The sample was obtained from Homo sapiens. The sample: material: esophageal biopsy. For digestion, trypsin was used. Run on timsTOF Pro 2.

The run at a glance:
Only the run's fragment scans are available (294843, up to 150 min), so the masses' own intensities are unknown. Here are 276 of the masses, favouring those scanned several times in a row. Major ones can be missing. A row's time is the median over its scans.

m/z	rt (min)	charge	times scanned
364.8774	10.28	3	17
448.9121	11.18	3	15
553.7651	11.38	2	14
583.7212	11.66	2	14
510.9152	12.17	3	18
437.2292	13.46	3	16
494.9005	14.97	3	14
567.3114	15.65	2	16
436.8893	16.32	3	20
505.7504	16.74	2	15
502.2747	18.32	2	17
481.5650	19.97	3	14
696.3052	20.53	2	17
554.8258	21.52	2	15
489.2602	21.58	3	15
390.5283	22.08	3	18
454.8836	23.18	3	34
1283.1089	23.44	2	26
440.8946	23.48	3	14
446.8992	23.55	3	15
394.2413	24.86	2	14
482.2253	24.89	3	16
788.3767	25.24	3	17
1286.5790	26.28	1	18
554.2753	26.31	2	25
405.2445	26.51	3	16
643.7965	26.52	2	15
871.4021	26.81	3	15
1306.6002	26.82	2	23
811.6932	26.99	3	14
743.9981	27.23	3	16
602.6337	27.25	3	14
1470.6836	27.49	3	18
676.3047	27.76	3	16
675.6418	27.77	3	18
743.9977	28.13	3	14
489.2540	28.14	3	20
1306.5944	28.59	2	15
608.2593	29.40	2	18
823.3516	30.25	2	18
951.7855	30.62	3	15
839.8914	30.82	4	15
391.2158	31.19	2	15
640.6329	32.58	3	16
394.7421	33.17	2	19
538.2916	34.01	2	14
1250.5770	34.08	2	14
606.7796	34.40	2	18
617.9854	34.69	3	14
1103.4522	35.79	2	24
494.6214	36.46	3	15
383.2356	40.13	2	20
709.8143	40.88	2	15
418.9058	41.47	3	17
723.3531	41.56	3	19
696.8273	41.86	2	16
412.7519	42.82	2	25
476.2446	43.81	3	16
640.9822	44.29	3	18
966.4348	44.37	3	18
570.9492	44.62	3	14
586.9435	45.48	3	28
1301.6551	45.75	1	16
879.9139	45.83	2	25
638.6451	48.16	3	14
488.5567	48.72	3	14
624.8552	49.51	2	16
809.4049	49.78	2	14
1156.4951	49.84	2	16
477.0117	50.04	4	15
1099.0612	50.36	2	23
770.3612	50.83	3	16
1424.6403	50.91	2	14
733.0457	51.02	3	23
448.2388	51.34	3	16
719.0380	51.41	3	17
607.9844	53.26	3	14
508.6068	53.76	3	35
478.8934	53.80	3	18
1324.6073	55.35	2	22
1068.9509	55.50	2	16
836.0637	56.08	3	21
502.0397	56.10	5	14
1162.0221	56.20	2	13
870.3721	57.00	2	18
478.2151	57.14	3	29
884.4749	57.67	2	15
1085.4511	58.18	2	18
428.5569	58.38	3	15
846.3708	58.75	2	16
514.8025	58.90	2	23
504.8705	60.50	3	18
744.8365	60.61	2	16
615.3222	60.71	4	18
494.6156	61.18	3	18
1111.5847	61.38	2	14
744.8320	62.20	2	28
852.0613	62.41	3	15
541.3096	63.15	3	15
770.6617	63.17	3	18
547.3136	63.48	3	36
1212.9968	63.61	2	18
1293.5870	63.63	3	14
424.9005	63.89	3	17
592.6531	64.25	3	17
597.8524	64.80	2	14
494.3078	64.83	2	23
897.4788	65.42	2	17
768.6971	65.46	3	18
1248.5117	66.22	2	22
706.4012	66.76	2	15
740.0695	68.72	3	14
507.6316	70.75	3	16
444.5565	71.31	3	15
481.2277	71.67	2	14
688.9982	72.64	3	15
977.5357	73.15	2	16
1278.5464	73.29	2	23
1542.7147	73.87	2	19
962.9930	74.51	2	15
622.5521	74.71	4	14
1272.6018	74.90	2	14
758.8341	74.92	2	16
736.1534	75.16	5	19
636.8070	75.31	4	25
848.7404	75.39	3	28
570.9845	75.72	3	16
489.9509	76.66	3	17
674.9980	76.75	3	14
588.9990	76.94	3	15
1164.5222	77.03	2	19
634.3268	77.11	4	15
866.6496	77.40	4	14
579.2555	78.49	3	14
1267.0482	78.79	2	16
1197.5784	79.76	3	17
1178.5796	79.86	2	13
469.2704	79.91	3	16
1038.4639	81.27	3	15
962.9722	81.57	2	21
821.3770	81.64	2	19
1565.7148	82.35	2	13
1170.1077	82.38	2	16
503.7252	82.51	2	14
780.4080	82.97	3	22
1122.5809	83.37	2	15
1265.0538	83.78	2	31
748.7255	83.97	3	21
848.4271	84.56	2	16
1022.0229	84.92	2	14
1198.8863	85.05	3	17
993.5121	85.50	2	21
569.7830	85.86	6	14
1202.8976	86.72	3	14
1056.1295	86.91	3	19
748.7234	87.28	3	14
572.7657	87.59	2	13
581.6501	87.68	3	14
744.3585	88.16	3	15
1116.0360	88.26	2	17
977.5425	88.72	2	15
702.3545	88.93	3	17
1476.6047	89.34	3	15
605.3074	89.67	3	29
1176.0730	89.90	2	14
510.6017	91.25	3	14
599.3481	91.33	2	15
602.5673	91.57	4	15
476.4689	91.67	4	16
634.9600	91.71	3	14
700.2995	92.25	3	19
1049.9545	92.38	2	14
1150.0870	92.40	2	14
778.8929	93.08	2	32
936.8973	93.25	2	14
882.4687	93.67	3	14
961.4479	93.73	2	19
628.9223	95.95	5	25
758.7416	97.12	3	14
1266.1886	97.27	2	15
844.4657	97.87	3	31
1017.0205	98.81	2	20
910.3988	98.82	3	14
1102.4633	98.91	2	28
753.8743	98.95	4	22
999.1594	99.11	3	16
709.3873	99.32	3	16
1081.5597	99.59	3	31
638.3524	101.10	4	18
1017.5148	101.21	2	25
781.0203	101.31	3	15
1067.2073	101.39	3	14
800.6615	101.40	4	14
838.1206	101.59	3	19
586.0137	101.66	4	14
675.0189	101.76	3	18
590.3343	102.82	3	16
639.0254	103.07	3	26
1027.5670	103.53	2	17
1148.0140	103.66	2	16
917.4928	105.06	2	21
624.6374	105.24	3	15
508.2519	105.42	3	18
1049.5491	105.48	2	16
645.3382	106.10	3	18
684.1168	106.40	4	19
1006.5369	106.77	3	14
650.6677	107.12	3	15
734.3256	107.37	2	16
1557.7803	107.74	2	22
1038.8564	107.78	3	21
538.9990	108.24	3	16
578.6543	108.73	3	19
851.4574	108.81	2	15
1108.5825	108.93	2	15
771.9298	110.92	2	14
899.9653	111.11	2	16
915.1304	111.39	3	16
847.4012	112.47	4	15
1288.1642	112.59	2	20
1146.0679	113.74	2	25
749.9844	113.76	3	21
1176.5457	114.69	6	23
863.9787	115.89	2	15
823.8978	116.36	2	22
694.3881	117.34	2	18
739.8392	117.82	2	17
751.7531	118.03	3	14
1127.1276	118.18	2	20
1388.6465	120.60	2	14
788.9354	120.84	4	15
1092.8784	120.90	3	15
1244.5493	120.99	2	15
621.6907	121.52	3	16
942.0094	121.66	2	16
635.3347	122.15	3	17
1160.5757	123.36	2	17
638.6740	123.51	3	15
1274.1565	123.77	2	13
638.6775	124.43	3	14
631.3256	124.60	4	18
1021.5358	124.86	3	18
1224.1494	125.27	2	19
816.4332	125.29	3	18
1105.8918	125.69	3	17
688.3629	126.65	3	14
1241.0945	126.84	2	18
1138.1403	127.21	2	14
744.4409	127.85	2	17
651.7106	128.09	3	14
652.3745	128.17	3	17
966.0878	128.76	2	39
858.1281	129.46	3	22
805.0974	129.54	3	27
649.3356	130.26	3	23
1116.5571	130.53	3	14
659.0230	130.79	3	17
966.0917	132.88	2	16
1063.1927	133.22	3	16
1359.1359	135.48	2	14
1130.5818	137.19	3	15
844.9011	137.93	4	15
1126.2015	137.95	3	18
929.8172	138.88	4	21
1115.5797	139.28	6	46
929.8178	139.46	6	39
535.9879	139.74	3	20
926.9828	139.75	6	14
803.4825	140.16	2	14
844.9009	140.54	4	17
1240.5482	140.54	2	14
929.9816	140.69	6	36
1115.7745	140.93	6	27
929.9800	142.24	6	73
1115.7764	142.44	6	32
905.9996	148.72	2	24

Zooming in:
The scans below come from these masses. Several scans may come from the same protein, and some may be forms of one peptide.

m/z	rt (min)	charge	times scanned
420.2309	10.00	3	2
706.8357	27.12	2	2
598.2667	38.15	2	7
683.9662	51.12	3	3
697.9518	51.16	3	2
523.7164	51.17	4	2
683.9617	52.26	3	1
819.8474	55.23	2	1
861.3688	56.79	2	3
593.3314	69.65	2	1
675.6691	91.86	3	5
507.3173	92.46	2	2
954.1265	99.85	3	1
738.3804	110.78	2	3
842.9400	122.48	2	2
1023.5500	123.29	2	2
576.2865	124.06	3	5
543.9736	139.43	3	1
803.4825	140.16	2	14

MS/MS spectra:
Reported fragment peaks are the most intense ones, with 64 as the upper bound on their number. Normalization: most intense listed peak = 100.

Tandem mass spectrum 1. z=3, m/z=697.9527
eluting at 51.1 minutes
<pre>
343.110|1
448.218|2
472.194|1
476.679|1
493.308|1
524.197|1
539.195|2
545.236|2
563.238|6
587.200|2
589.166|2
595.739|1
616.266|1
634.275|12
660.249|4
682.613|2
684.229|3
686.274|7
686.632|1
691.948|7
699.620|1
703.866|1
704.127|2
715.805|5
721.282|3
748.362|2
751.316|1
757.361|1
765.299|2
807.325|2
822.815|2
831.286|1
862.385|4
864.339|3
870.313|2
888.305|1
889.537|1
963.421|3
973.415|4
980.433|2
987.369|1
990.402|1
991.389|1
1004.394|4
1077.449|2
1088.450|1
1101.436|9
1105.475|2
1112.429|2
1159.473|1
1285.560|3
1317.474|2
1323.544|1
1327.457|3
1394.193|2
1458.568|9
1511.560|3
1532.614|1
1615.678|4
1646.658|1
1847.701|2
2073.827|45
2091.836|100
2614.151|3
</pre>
Annotated peaks: y4 (448.218); y5 (563.238); y6 (634.275); y8 (862.385); y10 (1105.475); b5 (545.236); b6 (684.229); b7 (831.286); b8 (888.305); b9 (987.369); b10 (1101.436); b13 (1458.568); b14^2+ (765.299); b15^2+ (822.815); y6-H2O (616.266); y9-H2O (973.415); y10-NH3 (1088.450); b8-H2O (870.313); b12-H2O (1327.457); b13-NH3^2+ (721.282); parent-H2O^3+ (691.948); parent (2091.836)
Putative peptide: GDRSEDFGVNEDLADSDAR with an aluminium ion in place of three protons (+23.958 Da); the site is not settled (90%)
Protein: Annexin A1 (ANXA1, P04083)

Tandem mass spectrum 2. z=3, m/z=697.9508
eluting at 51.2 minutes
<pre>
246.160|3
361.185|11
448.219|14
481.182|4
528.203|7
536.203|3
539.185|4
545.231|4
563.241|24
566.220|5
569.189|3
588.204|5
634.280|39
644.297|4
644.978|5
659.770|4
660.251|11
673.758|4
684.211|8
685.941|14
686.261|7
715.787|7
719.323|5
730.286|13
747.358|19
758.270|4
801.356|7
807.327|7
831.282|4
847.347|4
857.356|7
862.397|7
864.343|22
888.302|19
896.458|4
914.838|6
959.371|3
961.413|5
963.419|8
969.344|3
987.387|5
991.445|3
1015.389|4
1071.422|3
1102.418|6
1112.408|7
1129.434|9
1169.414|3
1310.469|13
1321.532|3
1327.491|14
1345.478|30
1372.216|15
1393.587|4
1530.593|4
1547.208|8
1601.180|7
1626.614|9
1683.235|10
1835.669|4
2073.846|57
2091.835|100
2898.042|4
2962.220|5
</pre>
Same precursor as scan 1 and at about the same time. Recurring here: that scan's b5, b7, b8, b9, y4, y5, y6 and y8.
Annotated peaks: y2 (246.160); y3 (361.185); y4 (448.219); y5 (563.241); y6 (634.280); y7 (747.358); y8 (862.397); y9 (991.445); b5 (545.231); b6 (684.211); b7 (831.282); b8 (888.302); b9 (987.387); b12 (1345.478); b18^2+ (959.371); y14-NH3 (1530.593); b5-NH3 (528.203); b12-H2O (1327.491); b15-H2O (1626.614); b17-H2O^2+ (914.838); parent (2091.835)
Putative peptide: GDRSEDFGVNEDLADSDAR plus an aluminium ion in place of three protons (+23.958 Da), site not determined (90%)
Protein: Annexin A1 (ANXA1, P04083)

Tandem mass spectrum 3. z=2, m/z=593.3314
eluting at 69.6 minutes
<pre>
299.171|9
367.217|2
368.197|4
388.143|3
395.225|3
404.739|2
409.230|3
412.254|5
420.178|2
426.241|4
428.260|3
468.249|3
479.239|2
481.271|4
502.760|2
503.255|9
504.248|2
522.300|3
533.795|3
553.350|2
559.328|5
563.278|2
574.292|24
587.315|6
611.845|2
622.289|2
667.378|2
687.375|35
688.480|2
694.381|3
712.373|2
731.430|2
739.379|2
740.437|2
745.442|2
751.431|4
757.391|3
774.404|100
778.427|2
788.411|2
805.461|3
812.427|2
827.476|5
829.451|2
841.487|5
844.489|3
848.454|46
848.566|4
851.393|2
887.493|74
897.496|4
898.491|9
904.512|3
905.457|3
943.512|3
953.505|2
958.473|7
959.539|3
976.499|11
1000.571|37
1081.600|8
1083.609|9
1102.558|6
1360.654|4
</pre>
Annotated peaks: y4 (503.255); y5 (574.292); y6 (687.375); y7 (774.404); y8 (887.493); y9 (1000.571); b3 (299.171); b4 (412.254); b4-NH3 (395.225); b5-H2O (481.271)
Putative peptide: NALLSLAK(fo)GDR (90%)
Protein: Annexin A1 (ANXA1, P04083)

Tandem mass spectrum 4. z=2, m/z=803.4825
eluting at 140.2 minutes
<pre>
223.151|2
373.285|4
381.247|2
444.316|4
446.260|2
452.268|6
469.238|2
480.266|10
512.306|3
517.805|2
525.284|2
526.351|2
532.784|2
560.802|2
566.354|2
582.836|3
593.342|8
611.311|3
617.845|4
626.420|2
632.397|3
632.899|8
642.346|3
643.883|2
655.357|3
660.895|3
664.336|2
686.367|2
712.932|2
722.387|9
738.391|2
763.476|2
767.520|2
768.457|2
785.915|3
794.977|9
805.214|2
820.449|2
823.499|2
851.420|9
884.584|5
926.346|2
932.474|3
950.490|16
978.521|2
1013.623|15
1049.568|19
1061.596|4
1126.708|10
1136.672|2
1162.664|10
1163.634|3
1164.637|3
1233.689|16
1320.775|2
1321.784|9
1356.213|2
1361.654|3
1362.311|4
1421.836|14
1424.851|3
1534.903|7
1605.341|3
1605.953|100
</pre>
Annotated peaks: y3 (373.285); y4 (444.316); y8 (884.584); y9 (1013.623); y10 (1126.708); y11^2+ (632.397); y12 (1320.775); y12^2+ (660.895); y13 (1421.836); y14 (1534.903); b5 (480.266); b6 (593.342); b7 (722.387); b8 (851.420); b9 (950.490); b10 (1049.568); b10^2+ (525.284); b11 (1162.664); b12 (1233.689); b9-H2O (932.474); parent-NH3^2+ (794.977); parent (1605.953)
Putative peptide: ALTGHLEEVVLALLK (99%)
Protein: Annexin A1 (ANXA1, P04083)

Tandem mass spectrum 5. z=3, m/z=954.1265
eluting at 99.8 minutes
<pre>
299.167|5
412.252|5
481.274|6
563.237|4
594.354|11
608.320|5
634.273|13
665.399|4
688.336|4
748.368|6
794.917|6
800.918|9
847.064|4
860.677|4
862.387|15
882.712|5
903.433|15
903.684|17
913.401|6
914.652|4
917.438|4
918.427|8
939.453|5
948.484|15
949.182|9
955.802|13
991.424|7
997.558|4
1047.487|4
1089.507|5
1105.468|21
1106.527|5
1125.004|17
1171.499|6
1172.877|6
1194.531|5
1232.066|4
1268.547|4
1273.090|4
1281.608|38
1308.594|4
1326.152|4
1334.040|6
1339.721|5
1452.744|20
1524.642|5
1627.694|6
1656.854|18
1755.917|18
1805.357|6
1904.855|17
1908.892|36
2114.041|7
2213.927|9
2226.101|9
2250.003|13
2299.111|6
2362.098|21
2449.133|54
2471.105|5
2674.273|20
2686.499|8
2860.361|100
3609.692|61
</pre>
Annotated peaks: y5 (563.237); y6 (634.273); y8 (862.387); y9 (991.424); y10 (1105.468); y20^2+ (1089.507); y21^2+ (1125.004); y22 (2362.098); y23 (2449.133); y24^2+ (1281.608); b3 (299.167); b4 (412.252); b14 (1452.744); b16 (1656.854); b17 (1755.917); b20 (2114.041); y24-NH3^2+ (1273.090); b5-H2O (481.274); b6-H2O (594.354); b7-H2O (665.399); parent (2860.361)
Putative peptide: NALLSLAKGD(-h2o)RSEDFGVNEDLADSDAR (25%) / NALLSLAKGDRSED(-h2o)FGVNEDLADSDAR (25%) / NALLSLAKGDRS(-h2o)EDFGVNEDLADSDAR (20%) / NALLSLAKGDRSE(-h2o)DFGVNEDLADSDAR (15%) / something unlisted (15%)
Protein: Annexin A1 (ANXA1, P04083)

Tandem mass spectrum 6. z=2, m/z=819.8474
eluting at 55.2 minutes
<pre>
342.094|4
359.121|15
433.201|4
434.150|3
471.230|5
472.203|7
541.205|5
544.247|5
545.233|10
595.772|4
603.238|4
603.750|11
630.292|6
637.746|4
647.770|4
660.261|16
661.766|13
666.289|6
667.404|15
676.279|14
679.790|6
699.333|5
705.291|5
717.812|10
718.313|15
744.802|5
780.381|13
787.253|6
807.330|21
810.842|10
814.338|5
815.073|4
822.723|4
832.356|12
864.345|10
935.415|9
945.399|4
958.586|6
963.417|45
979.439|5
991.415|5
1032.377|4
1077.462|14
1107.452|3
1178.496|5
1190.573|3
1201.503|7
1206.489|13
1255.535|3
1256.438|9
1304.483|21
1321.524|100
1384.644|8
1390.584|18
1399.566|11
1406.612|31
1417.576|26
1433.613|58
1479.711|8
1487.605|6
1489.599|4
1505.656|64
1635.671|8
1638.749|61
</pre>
Annotated peaks: y6 (676.279); y9 (979.439); b5 (545.233); b6 (660.261); b7 (807.330); b8 (864.345); b9 (963.417); b10 (1077.462); b11^2+ (603.750); b12 (1321.524); b13^2+ (717.812); b14 (1505.656); b9-H2O (945.399); b13-NH3 (1417.576); parent-H2O^2+ (810.842); int. NED (359.121); int. NEDL (472.203); b13^2+ iso1 (718.313)
Putative peptide: GDRSEDFGVNEDLAD (99%)
Protein: Annexin A1 (ANXA1, P04083)

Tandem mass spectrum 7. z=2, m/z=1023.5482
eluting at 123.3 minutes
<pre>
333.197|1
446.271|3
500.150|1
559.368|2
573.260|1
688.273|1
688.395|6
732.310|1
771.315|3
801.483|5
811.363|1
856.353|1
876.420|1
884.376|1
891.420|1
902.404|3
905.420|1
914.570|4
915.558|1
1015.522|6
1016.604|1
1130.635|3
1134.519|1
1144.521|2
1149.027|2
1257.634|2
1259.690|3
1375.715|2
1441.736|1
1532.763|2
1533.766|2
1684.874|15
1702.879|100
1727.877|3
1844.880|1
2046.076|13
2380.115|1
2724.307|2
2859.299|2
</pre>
Annotated peaks: b6 (573.260); b7 (688.273); b9 (902.404); b11 (1144.521); b12 (1257.634); b14 (1441.736); b16 (1684.874); b8-H2O (771.315)
Putative peptide: GLGTDEDTLIEILASRTNK (90%)
Protein: Annexin A1 (ANXA1, P04083)

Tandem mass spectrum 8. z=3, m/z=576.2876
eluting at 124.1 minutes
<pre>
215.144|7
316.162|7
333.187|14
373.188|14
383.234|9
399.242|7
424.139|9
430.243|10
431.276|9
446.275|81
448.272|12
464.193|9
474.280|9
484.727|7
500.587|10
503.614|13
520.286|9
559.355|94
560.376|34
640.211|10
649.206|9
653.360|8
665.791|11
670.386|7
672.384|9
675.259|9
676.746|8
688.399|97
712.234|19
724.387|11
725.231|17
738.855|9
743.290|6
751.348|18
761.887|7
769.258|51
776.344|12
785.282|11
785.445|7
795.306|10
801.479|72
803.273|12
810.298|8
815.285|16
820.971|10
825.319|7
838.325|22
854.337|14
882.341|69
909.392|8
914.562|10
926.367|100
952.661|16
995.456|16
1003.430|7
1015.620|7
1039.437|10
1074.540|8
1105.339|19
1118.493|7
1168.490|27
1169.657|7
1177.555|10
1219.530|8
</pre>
Annotated peaks: y3 (333.187); y4 (446.275); y5 (559.355); y6 (688.399); y7 (801.479); y8 (914.562); y9 (1015.620); b7 (712.234); b9 (926.367); b10 (1039.437); b11 (1168.490); y3-NH3 (316.162); y6-H2O (670.386)
Putative peptide: GLGTDEDTLIEILASR with an aluminium ion in place of three protons (+23.958 Da) (unlocalised) (40%) / something unlisted (60%)
Protein: Annexin A1 (ANXA1, P04083), if the peptide is right

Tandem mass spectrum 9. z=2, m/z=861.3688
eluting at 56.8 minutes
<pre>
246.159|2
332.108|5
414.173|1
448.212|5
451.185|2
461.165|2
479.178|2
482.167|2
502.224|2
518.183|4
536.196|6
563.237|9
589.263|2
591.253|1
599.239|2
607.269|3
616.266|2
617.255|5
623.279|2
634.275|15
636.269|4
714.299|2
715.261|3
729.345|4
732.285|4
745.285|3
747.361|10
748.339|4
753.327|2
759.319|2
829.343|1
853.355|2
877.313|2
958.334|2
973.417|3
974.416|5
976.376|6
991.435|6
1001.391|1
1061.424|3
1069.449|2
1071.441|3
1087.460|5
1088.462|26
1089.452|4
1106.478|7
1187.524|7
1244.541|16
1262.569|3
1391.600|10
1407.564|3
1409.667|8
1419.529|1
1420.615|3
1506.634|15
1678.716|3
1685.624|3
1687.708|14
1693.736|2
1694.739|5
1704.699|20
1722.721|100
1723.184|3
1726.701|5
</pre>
Compared with scan 2, the neutral mass is about 370.11 Da lighter. Shared peaks include scan 2's y2, y4, y5, y6 and y7.
Annotated peaks: y2 (246.159); y4 (448.212); y5 (563.237); y6 (634.275); y7 (747.361); y9 (973.417); y10 (1087.460); y14^2+ (753.327); b3 (332.108); b4 (479.178); b5 (536.196); b10 (1088.462); y6-H2O (616.266); y7-H2O (729.345); y8-NH3^2+ (414.173); y10-H2O (1069.449); b4-H2O (461.165); b5-H2O (518.183); b6-H2O (617.255); b7-NH3 (732.285); b9-NH3 (958.334)
Putative peptide: SEDFGVNED(-h2o)LADSDAR (55%) / SEDFGVNE(-h2o)DLADSDAR (30%) / something unlisted (15%)
Protein: Annexin A1 (ANXA1, P04083)

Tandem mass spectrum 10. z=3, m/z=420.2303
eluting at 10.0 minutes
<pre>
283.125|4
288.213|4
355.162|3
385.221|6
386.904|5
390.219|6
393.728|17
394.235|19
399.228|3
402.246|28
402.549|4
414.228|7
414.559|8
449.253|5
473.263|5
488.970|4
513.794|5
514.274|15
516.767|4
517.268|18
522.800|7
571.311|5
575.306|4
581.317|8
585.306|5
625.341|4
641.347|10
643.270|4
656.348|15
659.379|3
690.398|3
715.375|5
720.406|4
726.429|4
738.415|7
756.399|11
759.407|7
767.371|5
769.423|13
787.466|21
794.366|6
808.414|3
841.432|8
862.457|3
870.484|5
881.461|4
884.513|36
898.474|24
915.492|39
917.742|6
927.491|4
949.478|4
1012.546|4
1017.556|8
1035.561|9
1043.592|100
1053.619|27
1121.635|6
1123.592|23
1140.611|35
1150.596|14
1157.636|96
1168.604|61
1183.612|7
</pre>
Annotated peaks: y3 (402.246); y4 (517.268); y6^2+ (393.728); y7 (915.492); y8 (1043.592); y9 (1157.636); y3-NH3 (385.221); y5-NH3 (656.348); y6-NH3 (769.423); y7-NH3 (898.474); y7-H2O^2+ (449.253); y8-NH3^2+ (513.794); y9-NH3 (1140.611); parent-H2O^3+ (414.228); parent-NH3^3+ (414.559)
Putative peptide: TNKEIRDINR (99%)
Protein: Annexin A1 (ANXA1, P04083)

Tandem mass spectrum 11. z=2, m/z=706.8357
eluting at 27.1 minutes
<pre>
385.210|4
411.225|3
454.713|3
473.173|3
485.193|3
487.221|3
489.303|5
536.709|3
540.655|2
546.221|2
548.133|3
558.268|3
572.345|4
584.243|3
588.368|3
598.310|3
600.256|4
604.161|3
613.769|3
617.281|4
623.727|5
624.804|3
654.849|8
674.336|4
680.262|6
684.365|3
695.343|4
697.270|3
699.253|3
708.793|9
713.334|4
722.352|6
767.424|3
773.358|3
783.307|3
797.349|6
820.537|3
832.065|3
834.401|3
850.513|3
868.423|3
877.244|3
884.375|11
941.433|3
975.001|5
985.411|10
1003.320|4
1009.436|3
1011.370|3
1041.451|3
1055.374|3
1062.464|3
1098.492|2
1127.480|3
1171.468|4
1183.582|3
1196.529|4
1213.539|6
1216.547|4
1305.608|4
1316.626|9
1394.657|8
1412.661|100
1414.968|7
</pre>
Annotated peaks: y7 (797.349); y8 (884.375); y9 (985.411); y10 (1098.492); y11 (1213.539); y11-NH3 (1196.529); b4-NH3 (411.225); b6-H2O (598.310); b7-H2O (713.334); parent (1412.661)
Putative peptide: AKDITSDTSGDFR (80%) / something unlisted (20%)
Protein: Annexin A1 (ANXA1, P04083), if the peptide is right

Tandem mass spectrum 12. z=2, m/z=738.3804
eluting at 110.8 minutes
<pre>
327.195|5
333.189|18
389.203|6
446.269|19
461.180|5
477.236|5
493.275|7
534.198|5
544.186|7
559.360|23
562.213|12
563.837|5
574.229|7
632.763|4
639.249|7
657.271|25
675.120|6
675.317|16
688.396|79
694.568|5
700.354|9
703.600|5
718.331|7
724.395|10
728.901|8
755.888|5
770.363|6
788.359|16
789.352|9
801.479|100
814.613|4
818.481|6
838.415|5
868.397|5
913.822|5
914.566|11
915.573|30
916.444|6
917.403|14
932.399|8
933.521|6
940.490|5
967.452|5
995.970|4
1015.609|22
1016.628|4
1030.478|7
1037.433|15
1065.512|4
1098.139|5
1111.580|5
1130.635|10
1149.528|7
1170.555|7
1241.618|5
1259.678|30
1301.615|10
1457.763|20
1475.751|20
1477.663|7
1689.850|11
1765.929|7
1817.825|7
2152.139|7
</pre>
Annotated peaks: y3 (333.189); y4 (446.269); y5 (559.360); y6 (688.396); y7 (801.479); y8 (914.566); y9 (1015.609); y10 (1130.635); y11 (1259.678); b7 (788.359); b8 (917.403); b9 (1030.478); b5-H2O (544.186); b6-H2O (657.271); b7-H2O (770.363); parent (1475.751)
Putative peptide: TDEDTLIEILASR (99%)
Protein: Annexin A1 (ANXA1, P04083)

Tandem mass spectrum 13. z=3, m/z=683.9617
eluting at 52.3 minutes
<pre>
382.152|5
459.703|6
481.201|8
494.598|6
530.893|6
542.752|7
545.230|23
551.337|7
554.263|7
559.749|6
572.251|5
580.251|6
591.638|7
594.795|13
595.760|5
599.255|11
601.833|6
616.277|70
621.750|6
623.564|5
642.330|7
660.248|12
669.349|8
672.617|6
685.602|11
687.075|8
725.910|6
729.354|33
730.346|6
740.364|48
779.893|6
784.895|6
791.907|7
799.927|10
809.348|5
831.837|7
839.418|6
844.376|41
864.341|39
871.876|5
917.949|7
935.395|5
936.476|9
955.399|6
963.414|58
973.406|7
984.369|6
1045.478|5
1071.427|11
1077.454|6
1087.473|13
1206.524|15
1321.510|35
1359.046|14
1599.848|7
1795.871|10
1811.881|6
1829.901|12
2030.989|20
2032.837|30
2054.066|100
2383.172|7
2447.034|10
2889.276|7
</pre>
Annotated peaks: y6 (616.277); y7 (729.354); y8 (844.376); y9 (973.406); y10 (1087.473); b5 (545.230); b6 (660.248); b8 (864.341); b9 (963.414); b10 (1077.454); b11 (1206.524); b12 (1321.510); y9-H2O (955.399); y15-NH3^2+ (809.348)
Putative peptide: GDRSEDFGVNEDLAD(-h2o)SDAR (15%) / GDRSEDFGVNEDLADSD(-h2o)AR (15%) / GDRSEDFGVNEDLADS(-h2o)DAR (10%) / something unlisted (60%)
Protein: Annexin A1 (ANXA1, P04083), if the peptide is right

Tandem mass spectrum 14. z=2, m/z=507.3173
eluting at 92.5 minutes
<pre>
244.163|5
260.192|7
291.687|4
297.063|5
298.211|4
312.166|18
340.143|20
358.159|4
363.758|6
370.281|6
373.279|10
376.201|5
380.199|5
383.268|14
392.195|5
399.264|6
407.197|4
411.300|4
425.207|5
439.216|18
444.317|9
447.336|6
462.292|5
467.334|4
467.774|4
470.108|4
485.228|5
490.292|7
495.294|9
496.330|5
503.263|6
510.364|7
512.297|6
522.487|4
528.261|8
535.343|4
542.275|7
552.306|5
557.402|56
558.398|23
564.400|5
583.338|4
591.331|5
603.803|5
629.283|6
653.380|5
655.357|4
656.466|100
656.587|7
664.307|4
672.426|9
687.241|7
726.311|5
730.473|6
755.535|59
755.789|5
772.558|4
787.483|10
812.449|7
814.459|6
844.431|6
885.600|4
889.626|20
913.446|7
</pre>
Against scan 4, this peptide measures about 592.33 Da lighter. Recurring here: scan 4's y3 and y4. Moved by the same mass: scan 4's b9 to 358.159 (b3 here).
Annotated peaks: y2 (260.192); y3 (373.279); y4 (444.317); y5 (557.402); y6 (656.466); y7 (755.535); b3 (358.159); b4-H2O (439.216); b5-H2O (552.306); int. LAL (298.211)
Putative peptide: EEVVLALLK (99%)
Protein: Annexin A1 (ANXA1, P04083)

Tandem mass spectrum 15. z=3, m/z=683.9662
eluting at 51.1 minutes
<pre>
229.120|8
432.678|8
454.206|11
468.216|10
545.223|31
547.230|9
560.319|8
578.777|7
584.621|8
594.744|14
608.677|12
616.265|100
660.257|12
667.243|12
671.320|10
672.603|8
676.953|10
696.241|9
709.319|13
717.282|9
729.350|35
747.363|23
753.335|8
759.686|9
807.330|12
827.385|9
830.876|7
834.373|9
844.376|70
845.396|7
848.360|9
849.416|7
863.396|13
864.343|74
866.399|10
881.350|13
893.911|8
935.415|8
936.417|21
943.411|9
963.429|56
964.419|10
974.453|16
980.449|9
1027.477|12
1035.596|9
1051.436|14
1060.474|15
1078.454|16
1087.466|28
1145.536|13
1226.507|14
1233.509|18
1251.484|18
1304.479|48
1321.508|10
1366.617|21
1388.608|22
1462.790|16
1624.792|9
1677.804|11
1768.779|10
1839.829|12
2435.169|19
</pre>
Annotated peaks: y6 (616.265); y7 (729.350); y8 (844.376); y10 (1087.466); b5 (545.223); b6 (660.257); b7 (807.330); b8 (864.343); b8^2+ (432.678); b9 (963.429); b12 (1321.508); b14^2+ (753.335); y12-NH3 (1226.507); b11-H2O^2+ (594.744); b12-NH3 (1304.479); a9 (935.415); int. DL (229.120)
Putative peptide: GDRSEDFGVNEDLAD(-h2o)SDAR (30%) / GDRSEDFGVNEDLADSD(-h2o)AR (30%) / GDRSEDFGVNEDLADS(-h2o)DAR (25%)
Protein: Annexin A1 (ANXA1, P04083)

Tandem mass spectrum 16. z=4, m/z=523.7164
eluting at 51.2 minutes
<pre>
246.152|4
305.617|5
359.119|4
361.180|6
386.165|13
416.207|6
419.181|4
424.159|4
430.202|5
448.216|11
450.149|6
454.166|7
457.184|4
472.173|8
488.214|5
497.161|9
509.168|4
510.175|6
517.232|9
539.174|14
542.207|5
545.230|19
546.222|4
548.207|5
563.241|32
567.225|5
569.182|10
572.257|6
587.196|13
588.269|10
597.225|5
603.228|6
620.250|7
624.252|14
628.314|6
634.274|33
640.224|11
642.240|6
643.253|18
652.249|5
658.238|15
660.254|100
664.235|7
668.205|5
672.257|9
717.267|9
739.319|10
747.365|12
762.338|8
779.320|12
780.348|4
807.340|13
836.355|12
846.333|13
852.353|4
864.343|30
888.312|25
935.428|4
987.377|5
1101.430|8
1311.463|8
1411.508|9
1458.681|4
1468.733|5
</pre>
Annotated peaks: none made
Putative peptide: no confident match

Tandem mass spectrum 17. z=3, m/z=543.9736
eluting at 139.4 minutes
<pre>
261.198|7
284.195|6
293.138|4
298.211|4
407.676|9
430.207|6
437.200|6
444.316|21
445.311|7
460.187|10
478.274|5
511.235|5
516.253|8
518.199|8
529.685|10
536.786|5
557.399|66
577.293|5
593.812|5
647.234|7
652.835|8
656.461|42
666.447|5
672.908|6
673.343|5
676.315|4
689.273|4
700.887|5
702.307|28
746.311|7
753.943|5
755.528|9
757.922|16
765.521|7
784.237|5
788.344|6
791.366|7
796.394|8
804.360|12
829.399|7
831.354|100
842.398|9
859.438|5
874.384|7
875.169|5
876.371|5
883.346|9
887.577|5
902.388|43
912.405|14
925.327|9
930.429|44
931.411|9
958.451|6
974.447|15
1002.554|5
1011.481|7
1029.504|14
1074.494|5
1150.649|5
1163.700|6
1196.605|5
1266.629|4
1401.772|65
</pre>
Annotated peaks: y4 (444.316); y5 (557.399); y6 (656.461); y7 (755.528); y10 (1150.649); b9 (974.447); b11^2+ (593.812); int. VLA (284.195); int. LAL (298.211)
Putative peptide: ALTGHLEEVVLALLK + an aluminium ion in place of three protons (+23.958 Da) (site open) (40%) / something unlisted (60%)
Protein: Annexin A1 (ANXA1, P04083), if the peptide is right

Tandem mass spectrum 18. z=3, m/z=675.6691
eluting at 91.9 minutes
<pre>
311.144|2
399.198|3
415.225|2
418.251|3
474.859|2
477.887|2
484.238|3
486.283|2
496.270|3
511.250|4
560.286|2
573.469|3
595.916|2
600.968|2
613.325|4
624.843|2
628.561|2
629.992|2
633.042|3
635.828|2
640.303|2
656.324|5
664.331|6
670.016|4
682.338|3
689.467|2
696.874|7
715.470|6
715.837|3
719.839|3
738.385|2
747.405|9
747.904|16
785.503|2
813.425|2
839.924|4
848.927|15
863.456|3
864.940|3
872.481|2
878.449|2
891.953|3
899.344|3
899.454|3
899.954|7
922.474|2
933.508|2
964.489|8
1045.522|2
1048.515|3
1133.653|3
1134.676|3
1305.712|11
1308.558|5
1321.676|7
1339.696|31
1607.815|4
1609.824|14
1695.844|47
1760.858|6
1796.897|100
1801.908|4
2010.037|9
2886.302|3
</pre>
Annotated peaks: y7 (715.470); y10 (1133.653); y11^2+ (624.843); y12 (1305.712); y13^2+ (696.874); y14^2+ (747.405); y16 (1695.844); y17 (1796.897); y14-H2O^2+ (738.385); y16-NH3^2+ (839.924); y14^2+ iso1 (747.904)
Putative peptide: DITSDTSGDFRN(deam)ALLSLAK (85%) / something unlisted (15%)
Protein: Annexin A1 (ANXA1, P04083)

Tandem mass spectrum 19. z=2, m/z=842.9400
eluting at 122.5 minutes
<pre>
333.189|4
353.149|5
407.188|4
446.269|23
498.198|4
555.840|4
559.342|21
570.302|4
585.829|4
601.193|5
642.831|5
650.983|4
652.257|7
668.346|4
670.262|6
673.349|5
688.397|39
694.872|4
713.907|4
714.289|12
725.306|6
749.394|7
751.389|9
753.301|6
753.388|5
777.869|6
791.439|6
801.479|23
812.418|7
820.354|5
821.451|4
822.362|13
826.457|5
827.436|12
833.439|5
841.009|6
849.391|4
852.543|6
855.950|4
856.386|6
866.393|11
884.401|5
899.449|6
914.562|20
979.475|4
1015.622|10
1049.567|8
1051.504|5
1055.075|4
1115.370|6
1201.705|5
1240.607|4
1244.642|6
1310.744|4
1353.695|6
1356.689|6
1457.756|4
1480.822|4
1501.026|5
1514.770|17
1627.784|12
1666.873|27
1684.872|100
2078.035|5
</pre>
Annotated peaks: y3 (333.189); y4 (446.269); y6 (688.397); y7 (801.479); y8 (914.562); y9 (1015.622); y12 (1356.689); y13 (1457.756); y14 (1514.770); b7 (670.262); b9 (884.401); b7-H2O (652.257); b8-H2O (753.301); b9-H2O (866.393); b10-H2O (979.475); parent (1684.872)
Putative peptide: GLGTD(-h2o)EDTLIEILASR (30%) / GLGTDED(-h2o)TLIEILASR (30%) / GLGTDE(-h2o)DTLIEILASR (20%) / something unlisted (20%)
Protein: Annexin A1 (ANXA1, P04083)

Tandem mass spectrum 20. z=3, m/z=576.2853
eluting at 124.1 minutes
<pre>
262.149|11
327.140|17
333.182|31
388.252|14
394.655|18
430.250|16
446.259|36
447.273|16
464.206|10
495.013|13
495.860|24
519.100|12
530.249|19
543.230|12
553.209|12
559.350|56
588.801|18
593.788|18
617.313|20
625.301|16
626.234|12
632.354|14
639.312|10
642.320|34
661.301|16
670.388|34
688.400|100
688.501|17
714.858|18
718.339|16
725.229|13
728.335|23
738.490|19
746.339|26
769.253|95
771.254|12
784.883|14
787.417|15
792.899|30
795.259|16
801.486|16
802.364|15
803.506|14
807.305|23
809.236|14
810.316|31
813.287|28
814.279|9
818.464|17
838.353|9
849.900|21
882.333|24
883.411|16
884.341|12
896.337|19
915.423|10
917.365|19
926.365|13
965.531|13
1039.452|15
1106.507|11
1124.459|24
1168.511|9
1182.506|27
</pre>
Annotated peaks: y2 (262.149); y3 (333.182); y5 (559.350); y6 (688.400); y7 (801.486); y11^2+ (642.320); b8 (813.287); b9 (926.365); b10 (1039.452); b11 (1168.511); y6-H2O (670.388); b8-H2O (795.259)
Putative peptide: GLGTDEDTLIEILASR with an aluminium ion in place of three protons (+23.958 Da) (unlocalised) (40%) / something unlisted (60%)
Protein: Annexin A1 (ANXA1, P04083), if the peptide is right

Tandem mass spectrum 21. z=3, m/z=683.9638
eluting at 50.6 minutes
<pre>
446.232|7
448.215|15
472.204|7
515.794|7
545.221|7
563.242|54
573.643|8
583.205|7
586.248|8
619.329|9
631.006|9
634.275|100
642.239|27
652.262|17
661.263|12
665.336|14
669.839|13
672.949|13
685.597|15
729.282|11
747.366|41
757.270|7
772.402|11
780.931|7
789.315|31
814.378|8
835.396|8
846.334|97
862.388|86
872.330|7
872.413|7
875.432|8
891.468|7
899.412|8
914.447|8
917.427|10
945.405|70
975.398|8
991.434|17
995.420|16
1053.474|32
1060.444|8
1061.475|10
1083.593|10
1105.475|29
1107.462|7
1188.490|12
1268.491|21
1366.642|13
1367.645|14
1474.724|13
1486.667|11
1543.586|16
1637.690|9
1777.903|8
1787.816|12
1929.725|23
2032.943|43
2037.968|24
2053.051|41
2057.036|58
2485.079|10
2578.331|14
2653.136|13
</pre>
Annotated peaks: y4 (448.215); y5 (563.242); y6 (634.275); y7 (747.366); y8 (862.388); y9 (991.434); y10 (1105.475); b7 (789.315); b8 (846.334); b9 (945.405); b11 (1188.490); b12^2+ (652.262); int. NEDL (472.204)
Putative peptide: GDRSED(-h2o)FGVNEDLADSDAR (35%) / GD(-h2o)RSEDFGVNEDLADSDAR (20%) / GDRS(-h2o)EDFGVNEDLADSDAR (15%) / GDRSE(-h2o)DFGVNEDLADSDAR (15%)
Protein: Annexin A1 (ANXA1, P04083)

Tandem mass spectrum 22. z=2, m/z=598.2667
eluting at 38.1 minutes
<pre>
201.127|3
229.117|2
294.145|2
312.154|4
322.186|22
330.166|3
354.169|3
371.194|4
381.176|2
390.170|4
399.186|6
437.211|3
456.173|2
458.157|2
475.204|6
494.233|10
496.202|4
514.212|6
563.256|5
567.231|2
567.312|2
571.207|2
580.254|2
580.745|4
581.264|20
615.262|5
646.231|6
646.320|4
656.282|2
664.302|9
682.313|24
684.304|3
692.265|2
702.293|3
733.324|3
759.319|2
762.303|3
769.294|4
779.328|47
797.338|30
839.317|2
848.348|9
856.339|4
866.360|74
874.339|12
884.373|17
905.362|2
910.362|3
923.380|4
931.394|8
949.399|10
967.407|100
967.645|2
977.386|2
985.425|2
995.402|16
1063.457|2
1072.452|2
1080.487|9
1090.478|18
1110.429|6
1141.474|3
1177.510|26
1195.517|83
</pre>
Annotated peaks: y2 (322.186); y3 (437.211); y4 (494.233); y5 (581.264); y6 (682.313); y7 (779.328); y7^2+ (390.170); y8 (866.360); y9 (967.407); y10 (1080.487); b2 (229.117); b3 (330.166); b5 (514.212); b6 (615.262); b7 (702.293); b8 (759.319); b9 (874.339); y5-H2O (563.256); y6-H2O (664.302); y7-NH3 (762.303); y8-H2O (848.348); y9-H2O (949.399); y9-H2O^2+ (475.204); y10-NH3 (1063.457); b3-H2O (312.154); b4-H2O (399.186); b5-H2O (496.202); parent (1195.517)
Putative peptide: DITSD(-h2o)TSGDFR (70%) / DITS(-h2o)DTSGDFR (15%)
Protein: Annexin A1 (ANXA1, P04083)

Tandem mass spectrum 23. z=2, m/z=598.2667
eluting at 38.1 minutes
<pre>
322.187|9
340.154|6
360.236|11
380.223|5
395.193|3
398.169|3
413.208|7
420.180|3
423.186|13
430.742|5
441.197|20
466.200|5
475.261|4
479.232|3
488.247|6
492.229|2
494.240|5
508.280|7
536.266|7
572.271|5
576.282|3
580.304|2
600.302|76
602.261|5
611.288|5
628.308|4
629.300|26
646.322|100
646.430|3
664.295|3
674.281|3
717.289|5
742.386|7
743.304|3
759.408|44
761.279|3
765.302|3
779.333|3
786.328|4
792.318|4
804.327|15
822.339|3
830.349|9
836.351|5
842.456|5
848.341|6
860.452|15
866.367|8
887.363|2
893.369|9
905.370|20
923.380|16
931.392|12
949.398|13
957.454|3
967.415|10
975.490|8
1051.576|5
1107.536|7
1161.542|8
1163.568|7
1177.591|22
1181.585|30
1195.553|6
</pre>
Annotated peaks: y2 (322.187); y4 (494.240); y7 (779.333); y8 (866.367); y9 (967.415); y9-H2O (949.398)
Putative peptide: DITSDT(-h2o)SGDFR (15%) / DITSD(-h2o)TSGDFR (10%) / DITSDTS(-h2o)GDFR (10%) / DITS(-h2o)DTSGDFR (5%) / something unlisted (60%)
Protein: Annexin A1 (ANXA1, P04083), if the peptide is right

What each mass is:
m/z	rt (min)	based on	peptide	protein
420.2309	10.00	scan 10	TNKEIRDINR	ANXA1
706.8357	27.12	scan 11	AKDITSDTSGDFR (uncertain)	ANXA1, if the peptide is right
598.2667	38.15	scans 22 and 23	DITSD(-h2o)TSGDFR (site uncertain)	ANXA1
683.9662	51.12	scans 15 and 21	GDRSED(-h2o)FGVNEDLADSDAR (site uncertain)	ANXA1
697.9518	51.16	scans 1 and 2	GDRSEDFGVNEDLADSDAR + an aluminium ion in place of three protons (+23.958 Da) (site open)	ANXA1
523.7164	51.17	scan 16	unlabelled	-
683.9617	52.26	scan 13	GDRSEDFGVNEDLAD(-h2o)SDAR (only a guess)	ANXA1, if the peptide is right
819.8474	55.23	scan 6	GDRSEDFGVNEDLAD	ANXA1
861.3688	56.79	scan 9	SEDFGVNED(-h2o)LADSDAR (site uncertain)	ANXA1
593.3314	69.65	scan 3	NALLSLAK(fo)GDR	ANXA1
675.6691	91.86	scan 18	DITSDTSGDFRN(deam)ALLSLAK	ANXA1
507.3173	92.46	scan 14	EEVVLALLK	ANXA1
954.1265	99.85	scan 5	NALLSLAKGD(-h2o)RSEDFGVNEDLADSDAR (site uncertain)	ANXA1
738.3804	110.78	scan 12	TDEDTLIEILASR	ANXA1
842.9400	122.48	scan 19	GLGTD(-h2o)EDTLIEILASR (site uncertain)	ANXA1
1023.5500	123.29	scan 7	GLGTDEDTLIEILASRTNK	ANXA1
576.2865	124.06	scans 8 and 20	GLGTDEDTLIEILASR, carrying an aluminium ion in place of three protons (+23.958 Da) at an undetermined site (only a guess)	ANXA1, if the peptide is right
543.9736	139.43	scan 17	ALTGHLEEVVLALLK, carrying an aluminium ion in place of three protons (+23.958 Da) at an undetermined site (only a guess)	ANXA1, if the peptide is right
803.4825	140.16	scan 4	ALTGHLEEVVLALLK	ANXA1

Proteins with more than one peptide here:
- Scans 1, 2, 3, 4, 5, 6, 7, 9, 10, 12, 14, 15, 18, 19, 21 and 22: 13 peptides of Annexin A1 (ANXA1, P04083). These scans cover residues 99-113, 129-154 and 167-204 of its 346 residues. Scans 8, 11, 13, 17, 20 and 23 may belong here too.